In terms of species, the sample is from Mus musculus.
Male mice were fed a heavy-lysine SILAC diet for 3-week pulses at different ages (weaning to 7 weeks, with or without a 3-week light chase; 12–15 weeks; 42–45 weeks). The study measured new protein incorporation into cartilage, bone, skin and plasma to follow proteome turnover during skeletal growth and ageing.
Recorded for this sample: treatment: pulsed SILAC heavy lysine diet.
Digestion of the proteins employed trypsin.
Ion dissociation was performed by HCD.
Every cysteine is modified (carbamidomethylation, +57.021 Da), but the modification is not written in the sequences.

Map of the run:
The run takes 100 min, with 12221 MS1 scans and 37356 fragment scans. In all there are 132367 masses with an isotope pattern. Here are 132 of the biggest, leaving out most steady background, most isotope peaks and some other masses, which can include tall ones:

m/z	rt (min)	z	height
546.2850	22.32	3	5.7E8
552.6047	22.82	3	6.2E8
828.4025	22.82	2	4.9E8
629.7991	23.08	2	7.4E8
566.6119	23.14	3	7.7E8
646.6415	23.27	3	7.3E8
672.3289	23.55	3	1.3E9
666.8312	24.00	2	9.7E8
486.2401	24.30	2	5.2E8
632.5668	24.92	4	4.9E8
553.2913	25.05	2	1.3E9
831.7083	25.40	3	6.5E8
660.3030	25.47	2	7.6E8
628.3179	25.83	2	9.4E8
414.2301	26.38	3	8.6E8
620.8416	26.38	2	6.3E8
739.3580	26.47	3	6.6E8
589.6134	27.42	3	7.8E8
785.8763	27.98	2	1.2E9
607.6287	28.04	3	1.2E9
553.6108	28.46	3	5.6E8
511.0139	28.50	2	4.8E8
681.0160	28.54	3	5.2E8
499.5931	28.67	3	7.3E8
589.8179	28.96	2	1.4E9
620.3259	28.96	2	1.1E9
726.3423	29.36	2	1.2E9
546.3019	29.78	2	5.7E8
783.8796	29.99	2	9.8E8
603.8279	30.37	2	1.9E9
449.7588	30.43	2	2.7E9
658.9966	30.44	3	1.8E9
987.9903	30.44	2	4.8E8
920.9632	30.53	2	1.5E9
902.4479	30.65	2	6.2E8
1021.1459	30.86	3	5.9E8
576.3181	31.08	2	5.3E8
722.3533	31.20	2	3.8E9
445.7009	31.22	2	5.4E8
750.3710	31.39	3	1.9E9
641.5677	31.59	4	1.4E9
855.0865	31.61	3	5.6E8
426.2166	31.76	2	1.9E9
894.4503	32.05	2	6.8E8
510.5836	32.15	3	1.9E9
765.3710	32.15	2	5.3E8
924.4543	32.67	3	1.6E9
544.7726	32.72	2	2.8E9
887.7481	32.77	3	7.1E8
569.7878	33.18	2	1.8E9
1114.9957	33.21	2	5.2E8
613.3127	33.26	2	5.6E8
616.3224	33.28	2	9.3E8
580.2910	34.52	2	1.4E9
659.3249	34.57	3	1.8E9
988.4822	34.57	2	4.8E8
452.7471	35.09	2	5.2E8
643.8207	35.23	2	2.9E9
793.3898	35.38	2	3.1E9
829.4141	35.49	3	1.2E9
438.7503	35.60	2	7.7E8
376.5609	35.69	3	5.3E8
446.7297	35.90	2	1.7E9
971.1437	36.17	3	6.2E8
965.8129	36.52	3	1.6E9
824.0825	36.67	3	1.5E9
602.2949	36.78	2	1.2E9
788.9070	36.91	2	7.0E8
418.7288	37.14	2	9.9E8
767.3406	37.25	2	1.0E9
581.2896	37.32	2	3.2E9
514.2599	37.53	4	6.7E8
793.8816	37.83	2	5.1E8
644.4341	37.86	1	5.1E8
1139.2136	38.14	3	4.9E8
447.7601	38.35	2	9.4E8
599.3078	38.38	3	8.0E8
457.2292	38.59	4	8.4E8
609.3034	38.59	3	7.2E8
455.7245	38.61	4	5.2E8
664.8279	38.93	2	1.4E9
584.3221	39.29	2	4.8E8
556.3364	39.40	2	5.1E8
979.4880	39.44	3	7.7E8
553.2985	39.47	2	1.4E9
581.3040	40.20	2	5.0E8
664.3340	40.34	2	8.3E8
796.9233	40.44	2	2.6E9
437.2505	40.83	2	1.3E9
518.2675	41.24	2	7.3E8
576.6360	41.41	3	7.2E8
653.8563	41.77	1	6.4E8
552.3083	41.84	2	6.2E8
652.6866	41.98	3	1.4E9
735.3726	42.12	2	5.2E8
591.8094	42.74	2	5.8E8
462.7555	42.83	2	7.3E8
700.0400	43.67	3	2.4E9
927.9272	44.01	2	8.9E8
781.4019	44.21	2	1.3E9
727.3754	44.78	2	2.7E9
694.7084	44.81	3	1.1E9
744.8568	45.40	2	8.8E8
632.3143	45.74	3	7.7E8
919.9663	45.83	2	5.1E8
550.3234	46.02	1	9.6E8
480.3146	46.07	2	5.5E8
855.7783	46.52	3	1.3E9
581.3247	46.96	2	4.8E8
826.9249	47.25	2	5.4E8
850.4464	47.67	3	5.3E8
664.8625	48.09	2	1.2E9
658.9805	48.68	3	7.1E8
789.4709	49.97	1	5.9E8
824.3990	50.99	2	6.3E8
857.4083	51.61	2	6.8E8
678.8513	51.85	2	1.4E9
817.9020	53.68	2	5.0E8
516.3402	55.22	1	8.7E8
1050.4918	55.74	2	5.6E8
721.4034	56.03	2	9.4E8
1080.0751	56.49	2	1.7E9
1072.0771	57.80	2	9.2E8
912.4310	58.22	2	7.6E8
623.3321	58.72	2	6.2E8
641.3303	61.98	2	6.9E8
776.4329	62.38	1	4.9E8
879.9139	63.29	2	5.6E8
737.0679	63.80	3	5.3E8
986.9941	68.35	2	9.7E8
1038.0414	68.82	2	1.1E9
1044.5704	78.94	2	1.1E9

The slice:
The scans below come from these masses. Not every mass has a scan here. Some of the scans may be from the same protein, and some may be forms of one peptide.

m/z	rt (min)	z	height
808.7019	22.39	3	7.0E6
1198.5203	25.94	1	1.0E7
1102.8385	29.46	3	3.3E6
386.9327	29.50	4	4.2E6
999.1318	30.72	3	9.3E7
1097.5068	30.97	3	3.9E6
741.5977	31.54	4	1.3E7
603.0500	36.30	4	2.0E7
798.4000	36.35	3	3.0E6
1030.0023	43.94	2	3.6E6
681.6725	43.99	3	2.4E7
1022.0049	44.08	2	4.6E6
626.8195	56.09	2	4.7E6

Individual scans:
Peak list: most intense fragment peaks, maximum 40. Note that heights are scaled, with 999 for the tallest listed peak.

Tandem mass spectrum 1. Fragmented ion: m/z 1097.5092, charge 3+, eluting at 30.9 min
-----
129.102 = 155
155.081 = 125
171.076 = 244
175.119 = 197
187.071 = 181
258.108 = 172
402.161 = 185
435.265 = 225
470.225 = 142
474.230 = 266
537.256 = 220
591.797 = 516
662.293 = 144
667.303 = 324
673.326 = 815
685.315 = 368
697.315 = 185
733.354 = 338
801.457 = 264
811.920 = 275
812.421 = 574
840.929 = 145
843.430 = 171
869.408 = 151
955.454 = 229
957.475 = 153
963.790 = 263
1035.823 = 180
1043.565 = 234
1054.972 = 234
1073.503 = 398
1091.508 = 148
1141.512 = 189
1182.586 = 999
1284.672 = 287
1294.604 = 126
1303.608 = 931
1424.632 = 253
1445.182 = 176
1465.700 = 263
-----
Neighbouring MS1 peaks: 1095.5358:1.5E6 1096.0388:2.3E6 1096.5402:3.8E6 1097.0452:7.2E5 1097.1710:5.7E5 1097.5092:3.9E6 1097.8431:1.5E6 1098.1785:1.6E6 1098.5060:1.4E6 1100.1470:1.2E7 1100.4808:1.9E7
Marked peaks: y13 (1182.586); y28^2 (1303.608); y7 (673.326); y13^2 (591.797); b8 (685.315); y16^2 (733.354); b8-H2O (667.303); y16 (1465.700); internal P[Oxidation]G (171.076); b23^2 (1054.972); y21^2 (955.454); y1 (175.119); b5 (402.161); b2 (187.071); y31^2 (1445.182); b3 (258.108); y9 (843.430); y10 (957.475); precursor-H2O^3 (1091.508); y14-NH3 (1294.604); internal GP (155.081)
What it could be:
1) GEAGSP[Oxidation]GIP[Oxidation]GPKGEDGKDGSPGEPGANGLP[Oxidation]GAAGER (0.35)

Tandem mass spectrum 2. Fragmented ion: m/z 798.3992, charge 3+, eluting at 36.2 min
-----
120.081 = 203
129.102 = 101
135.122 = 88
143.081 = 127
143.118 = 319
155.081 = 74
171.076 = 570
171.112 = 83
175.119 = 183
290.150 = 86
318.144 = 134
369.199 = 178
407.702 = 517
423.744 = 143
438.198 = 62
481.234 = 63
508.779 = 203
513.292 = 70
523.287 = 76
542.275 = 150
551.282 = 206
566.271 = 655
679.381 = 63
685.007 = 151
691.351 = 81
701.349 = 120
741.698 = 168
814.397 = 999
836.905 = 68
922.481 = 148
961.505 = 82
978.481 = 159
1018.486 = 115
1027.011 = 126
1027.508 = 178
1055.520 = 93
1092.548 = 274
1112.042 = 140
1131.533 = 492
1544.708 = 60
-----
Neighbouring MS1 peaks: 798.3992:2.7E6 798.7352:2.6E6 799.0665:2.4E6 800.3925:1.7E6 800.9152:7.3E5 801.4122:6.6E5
Marked peaks: y7 (814.397); y10^2 (566.271); internal P[Oxidation]G (171.076); y7^2 (407.702); y10 (1131.533); a2 (143.118); b6 (551.282); imm. F (120.081); y1 (175.119); y3 (369.199); y20^2 M+1 (1027.508); y22^3 (741.698); y19^2 (978.481); y22^2 (1112.042); internal P[Oxidation]GF (318.144); internal P[Oxidation]G-CO (143.081); y20^2 (1027.011); y6 (701.349); y9 (1018.486); y21^2 (1055.520); b2 (171.112); a6 (523.287); internal GP (155.081); y16^2 (836.905); y8^2 (481.234); internal P[Oxidation]GPP[Oxidation]G (438.198); y15 (1544.708)
What it could be:
1) GLP[Oxidation]GPP[Oxidation]GIKGPAGMP[Oxidation]GFP[Oxidation]GM[Oxidation]KGHR (0.70)

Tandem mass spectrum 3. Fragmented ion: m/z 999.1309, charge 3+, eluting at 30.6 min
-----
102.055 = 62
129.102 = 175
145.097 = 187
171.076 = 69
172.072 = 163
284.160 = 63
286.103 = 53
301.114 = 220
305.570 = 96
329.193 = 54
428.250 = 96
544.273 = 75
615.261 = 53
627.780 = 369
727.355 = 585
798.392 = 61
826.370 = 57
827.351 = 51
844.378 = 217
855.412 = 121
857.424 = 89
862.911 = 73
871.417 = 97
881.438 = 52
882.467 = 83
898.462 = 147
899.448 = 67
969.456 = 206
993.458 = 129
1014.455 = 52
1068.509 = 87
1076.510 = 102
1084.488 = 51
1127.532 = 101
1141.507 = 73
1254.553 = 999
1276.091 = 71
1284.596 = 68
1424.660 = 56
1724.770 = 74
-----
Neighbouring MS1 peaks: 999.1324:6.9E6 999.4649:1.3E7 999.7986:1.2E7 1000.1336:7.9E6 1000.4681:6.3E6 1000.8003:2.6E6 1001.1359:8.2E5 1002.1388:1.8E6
Marked peaks: no assignments
What it could be: unassigned

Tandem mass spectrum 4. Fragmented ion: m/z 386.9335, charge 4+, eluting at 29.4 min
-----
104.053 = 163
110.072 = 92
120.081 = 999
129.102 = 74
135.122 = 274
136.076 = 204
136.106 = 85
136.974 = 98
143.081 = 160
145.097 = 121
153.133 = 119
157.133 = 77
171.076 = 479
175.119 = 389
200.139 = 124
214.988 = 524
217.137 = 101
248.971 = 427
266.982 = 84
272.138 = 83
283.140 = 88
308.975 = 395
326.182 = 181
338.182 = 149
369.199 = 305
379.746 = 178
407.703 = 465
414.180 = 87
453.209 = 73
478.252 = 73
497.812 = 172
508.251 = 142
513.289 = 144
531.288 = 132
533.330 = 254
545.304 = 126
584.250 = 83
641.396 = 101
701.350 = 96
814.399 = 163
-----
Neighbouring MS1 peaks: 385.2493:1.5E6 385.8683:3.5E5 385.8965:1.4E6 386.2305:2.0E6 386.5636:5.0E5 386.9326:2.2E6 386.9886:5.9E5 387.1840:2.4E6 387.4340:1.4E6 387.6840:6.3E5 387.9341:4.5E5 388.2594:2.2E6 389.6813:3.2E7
Marked peaks: imm. F (120.081); y7^2 (407.703); y1 (175.119); y3 (369.199); imm. M (104.053); y7 (814.399); y6 (701.350); imm. H (110.072); b4 (283.140); b5 (414.180); b7 (584.250); y7^3 (272.138)
What it could be:
1) GPAGMP[Oxidation]GFP[Oxidation]GM[Oxidation]KGHR (0.70)

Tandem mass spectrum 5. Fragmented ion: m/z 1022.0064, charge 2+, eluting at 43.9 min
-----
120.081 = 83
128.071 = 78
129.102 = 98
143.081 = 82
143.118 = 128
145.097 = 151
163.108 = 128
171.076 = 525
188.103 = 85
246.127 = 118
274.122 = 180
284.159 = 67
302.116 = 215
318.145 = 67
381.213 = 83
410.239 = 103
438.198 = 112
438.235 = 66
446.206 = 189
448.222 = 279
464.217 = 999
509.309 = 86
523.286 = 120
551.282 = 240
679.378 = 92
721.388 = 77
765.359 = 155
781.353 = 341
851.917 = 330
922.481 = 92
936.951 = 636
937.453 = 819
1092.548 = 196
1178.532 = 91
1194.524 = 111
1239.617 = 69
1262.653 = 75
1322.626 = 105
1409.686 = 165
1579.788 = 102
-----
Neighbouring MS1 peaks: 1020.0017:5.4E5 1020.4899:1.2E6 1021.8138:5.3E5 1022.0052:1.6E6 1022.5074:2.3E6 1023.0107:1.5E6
Marked peaks: y4 (464.217); y19^2 M+1 (937.453); y19^2 (936.951); internal P[Oxidation]G (171.076); y7 (781.353); y17^2 (851.917); b6 (551.282); internal GMP[Oxidation] (302.116); y4-H2O (446.206); a2 (143.118); a6 (523.286); internal P[Oxidation]GPP[Oxidation]G (438.198); y12 (1194.524); y13 (1322.626); a5 (410.239); b17 (1579.788); y1-H2O (129.102); internal PP[Oxidation]GIK (509.309); imm. F (120.081); internal LP[Oxidation]GP (381.213); internal P[Oxidation]G-CO (143.081); b8 (721.388); b14 (1262.653); internal P[Oxidation]GF (318.145); b3 (284.159); b5 (438.235)
What it could be:
1) GLP[Oxidation]GPP[Oxidation]GIKGPAGMP[Oxidation]GFP[Oxidation]GM[Oxidation]K (0.40)

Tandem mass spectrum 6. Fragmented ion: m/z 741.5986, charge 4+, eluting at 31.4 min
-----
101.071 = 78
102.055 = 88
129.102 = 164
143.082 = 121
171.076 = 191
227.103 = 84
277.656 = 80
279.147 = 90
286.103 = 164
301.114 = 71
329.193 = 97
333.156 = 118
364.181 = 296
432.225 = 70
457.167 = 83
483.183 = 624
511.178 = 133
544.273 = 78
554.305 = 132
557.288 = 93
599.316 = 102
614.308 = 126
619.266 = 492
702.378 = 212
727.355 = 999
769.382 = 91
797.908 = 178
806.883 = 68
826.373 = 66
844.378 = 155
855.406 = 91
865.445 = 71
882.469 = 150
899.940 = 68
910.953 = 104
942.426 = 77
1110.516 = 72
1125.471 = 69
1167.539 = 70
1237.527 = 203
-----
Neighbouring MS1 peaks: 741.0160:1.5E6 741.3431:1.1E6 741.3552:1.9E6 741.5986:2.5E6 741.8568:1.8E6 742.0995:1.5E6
Marked peaks: y7 (727.355); y7^2 (364.181); b9 (844.378); y6 (614.308); y3 (329.193); y5 (557.288); y9 (855.406); y5^2 (279.147); imm. E (102.055); b12-NH3 (1110.516); b3 (301.114); b17^2 (806.883); y17^2 (826.373)
What it could be:
1) NGEKGETGAP[Oxidation]GLKGENGLPGDNGAP[Oxidation]GPMGPR (0.20)
2) NGEKGETGAPGLKGENGLP[Oxidation]GDNGAP[Oxidation]GPMGPR (0.10)
Localization is not certain.

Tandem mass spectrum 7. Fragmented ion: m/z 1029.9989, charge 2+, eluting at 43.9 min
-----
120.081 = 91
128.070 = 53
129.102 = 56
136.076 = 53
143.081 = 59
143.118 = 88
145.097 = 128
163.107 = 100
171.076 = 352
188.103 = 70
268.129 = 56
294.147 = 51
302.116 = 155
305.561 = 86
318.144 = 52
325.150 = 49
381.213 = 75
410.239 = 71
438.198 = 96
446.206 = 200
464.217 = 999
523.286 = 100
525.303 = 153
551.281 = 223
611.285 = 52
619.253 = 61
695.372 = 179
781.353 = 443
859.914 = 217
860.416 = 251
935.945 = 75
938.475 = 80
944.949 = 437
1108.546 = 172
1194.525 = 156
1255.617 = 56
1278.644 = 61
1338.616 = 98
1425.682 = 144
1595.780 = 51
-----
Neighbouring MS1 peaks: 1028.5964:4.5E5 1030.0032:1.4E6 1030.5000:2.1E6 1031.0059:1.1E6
Marked peaks: y4 (464.217); y7 (781.353); y19^2 (944.949); internal P[Oxidation]G (171.076); y17^2 M+1 (860.416); y17^2 (859.914); y4-H2O (446.206); y12 (1194.525); internal GMP[Oxidation] (302.116); internal P[Oxidation]P[Oxidation]GIK (525.303); imm. F (120.081); a2 (143.118); b14 (1278.644); internal P[Oxidation]G-CO (143.081); y1-H2O (129.102); internal P[Oxidation]GF (318.144); y5 (611.285); y2 (294.147); b17 (1595.780)
What it could be:
1) GLP[Oxidation]GP[Oxidation]P[Oxidation]GIKGPAGMP[Oxidation]GFP[Oxidation]GM[Oxidation]K (0.20)
2) GLP[Oxidation]GPP[Oxidation]GIKGPAGM[Oxidation]P[Oxidation]GFP[Oxidation]GM[Oxidation]K (0.10)
3) GLP[Oxidation]GPP[Oxidation]GIKGP[Oxidation]AGMP[Oxidation]GFP[Oxidation]GM[Oxidation]K (0.05)
Localization is not certain.

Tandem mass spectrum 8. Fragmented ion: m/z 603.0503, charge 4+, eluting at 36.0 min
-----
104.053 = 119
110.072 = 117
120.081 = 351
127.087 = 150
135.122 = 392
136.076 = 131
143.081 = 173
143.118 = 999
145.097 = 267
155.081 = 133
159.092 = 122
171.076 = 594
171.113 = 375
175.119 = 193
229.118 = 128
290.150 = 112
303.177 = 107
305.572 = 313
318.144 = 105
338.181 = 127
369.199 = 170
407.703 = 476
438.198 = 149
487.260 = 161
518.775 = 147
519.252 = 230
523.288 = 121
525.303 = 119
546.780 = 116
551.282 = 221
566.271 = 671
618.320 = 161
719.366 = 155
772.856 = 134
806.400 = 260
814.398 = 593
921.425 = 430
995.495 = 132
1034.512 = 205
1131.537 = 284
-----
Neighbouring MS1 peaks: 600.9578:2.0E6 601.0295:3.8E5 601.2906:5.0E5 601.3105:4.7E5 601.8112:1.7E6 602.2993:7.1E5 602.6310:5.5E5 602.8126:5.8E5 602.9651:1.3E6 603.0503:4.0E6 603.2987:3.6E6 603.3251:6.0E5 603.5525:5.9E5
Marked peaks: a2 (143.118); y10^2 (566.271); internal P[Oxidation]G (171.076); y7 (814.398); y7^2 (407.703); b2 (171.113); imm. F (120.081); y10 (1131.537); y1 (175.119); internal P[Oxidation]G-CO (143.081); y3 (369.199); b8-H2O (719.366); internal GP-CO (127.087); y15^2 (772.856); internal GP (155.081); internal P[Oxidation]P[Oxidation]GIK (525.303); imm. M (104.053); imm. H (110.072); internal P[Oxidation]GF (318.144)
What it could be:
1) GLP[Oxidation]GP[Oxidation]P[Oxidation]GIKGPAGMP[Oxidation]GFP[Oxidation]GM[Oxidation]KGHR (0.35)

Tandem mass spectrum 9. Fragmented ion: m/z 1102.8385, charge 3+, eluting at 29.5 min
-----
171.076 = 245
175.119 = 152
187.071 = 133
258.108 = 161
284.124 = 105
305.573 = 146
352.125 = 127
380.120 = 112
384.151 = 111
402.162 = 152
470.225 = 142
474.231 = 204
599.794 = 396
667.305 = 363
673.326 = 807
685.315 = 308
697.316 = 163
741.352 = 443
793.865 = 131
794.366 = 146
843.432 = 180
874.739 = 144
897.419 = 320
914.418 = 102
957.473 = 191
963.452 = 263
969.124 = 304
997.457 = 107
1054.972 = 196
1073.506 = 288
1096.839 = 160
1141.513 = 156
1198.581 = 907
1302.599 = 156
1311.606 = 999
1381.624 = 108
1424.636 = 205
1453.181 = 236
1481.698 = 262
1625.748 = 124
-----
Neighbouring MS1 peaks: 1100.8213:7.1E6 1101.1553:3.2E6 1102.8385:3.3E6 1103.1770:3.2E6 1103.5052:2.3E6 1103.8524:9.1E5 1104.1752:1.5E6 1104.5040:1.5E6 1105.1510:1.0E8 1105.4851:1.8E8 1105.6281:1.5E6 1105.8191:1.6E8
Marked peaks: y28^2 (1311.606); y13 (1198.581); y7 (673.326); y16^2 (741.352); y13^2 (599.794); b8-H2O (667.305); b8 (685.315); y21^2 (963.452); y16 (1481.698); internal P[Oxidation]G (171.076); y31^2 (1453.181); b23^2 (1054.972); y10 (957.473); y9 (843.432); b3 (258.108); precursor-H2O^3 (1096.839); y28-H2O^2 (1302.599); y1 (175.119); b5 (402.162); b2 (187.071); y18 (1625.748); b5-H2O (384.151); b15 (1381.624); internal PGE (284.124)
What it could be:
1) GEAGSP[Oxidation]GIP[Oxidation]GPKGEDGKDGSPGEP[Oxidation]GANGLP[Oxidation]GAAGER (0.35)

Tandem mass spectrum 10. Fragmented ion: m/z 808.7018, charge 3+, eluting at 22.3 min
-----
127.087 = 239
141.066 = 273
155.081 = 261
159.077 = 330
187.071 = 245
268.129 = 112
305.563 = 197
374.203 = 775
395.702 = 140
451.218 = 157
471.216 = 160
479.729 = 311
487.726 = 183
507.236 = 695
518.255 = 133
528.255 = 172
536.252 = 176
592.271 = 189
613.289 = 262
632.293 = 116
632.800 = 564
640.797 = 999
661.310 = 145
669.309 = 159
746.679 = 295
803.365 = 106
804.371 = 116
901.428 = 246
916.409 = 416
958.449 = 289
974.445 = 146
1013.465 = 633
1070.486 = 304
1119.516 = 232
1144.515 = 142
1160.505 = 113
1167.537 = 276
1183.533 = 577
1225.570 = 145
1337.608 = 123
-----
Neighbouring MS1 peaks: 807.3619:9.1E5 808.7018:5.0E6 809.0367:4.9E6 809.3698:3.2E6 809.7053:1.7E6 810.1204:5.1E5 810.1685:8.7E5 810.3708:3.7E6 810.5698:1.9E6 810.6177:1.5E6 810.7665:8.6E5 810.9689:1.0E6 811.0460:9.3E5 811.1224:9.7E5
Marked peaks: y14^2 (640.797); y4 (374.203); y11^2 (507.236); y11 (1013.465); y13 (1183.533); y10 (916.409); a2 (159.077); y12 (1070.486); y25^3 (746.679); internal PG (155.081); b2 (187.071); internal PG-CO (127.087); y25^2 (1119.516); y13^2 (592.271); b11-H2O^2 (471.216); y15^2 (669.309); b13 (1144.515); y6 (518.255); y15 (1337.608); y7 (632.293); internal GPP[Oxidation] (268.129); y9 (803.365)
What it could be:
1) GEPGPQGHAGAQGPP[Oxidation]GPP[Oxidation]GNNGSP[Oxidation]GGK (0.40)

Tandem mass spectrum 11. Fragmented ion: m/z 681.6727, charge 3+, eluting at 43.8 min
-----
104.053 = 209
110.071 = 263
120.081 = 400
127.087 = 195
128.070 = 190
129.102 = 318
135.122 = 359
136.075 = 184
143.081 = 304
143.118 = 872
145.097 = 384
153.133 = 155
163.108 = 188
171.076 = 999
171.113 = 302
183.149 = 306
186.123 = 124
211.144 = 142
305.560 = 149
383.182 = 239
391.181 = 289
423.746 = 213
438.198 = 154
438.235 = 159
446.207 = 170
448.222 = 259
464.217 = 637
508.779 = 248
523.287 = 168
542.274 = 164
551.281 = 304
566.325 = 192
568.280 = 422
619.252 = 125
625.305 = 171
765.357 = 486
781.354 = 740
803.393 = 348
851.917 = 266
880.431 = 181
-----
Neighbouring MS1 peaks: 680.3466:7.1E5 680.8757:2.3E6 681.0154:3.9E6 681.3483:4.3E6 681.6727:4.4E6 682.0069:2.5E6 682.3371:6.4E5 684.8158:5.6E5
Marked peaks: a2 (143.118); y7 (781.354); y4 (464.217); imm. F (120.081); y16^2 (803.393); y1-H2O (129.102); b6 (551.281); b2 (171.113); y7^2 (391.181); y17^2 (851.917); imm. M (104.053); internal PP[Oxidation]GIKG (566.325); y18^2 (880.431); y4-H2O (446.207); a6 (523.287); b5 (438.235); internal P[Oxidation]GPP[Oxidation]G (438.198)
What it could be:
1) GLP[Oxidation]GPP[Oxidation]GIKGPAGMP[Oxidation]GFP[Oxidation]GM[Oxidation]K (0.25)

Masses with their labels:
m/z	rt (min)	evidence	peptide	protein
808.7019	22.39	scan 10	GEPGPQGHAGAQGPP[Oxidation]GPP[Oxidation]GNNGSP[Oxidation]GGK (only a guess)	Col3a1, if the peptide is right
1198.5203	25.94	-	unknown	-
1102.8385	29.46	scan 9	GEAGSP[Oxidation]GIP[Oxidation]GPKGEDGKDGSPGEP[Oxidation]GANGLP[Oxidation]GAAGER (only a guess)	Col3a1, if the peptide is right
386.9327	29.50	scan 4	GPAGMP[Oxidation]GFP[Oxidation]GM[Oxidation]KGHR (uncertain)	Col3a1, if the peptide is right
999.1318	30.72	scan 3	unknown	-
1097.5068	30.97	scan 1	GEAGSP[Oxidation]GIP[Oxidation]GPKGEDGKDGSPGEPGANGLP[Oxidation]GAAGER (only a guess)	Col3a1, if the peptide is right
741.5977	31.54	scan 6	NGEKGETGAP[Oxidation]GLKGENGLPGDNGAP[Oxidation]GPMGPR (only a guess)	Col3a1, if the peptide is right
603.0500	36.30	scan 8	GLP[Oxidation]GP[Oxidation]P[Oxidation]GIKGPAGMP[Oxidation]GFP[Oxidation]GM[Oxidation]KGHR (only a guess)	Col3a1, if the peptide is right
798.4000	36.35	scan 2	GLP[Oxidation]GPP[Oxidation]GIKGPAGMP[Oxidation]GFP[Oxidation]GM[Oxidation]KGHR (uncertain)	Col3a1, if the peptide is right
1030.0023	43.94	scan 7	GLP[Oxidation]GP[Oxidation]P[Oxidation]GIKGPAGMP[Oxidation]GFP[Oxidation]GM[Oxidation]K (only a guess)	Col3a1, if the peptide is right
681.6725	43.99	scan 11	GLP[Oxidation]GPP[Oxidation]GIKGPAGMP[Oxidation]GFP[Oxidation]GM[Oxidation]K (only a guess)	Col3a1, if the peptide is right
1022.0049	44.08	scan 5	GLP[Oxidation]GPP[Oxidation]GIKGPAGMP[Oxidation]GFP[Oxidation]GM[Oxidation]K (only a guess)	Col3a1, if the peptide is right
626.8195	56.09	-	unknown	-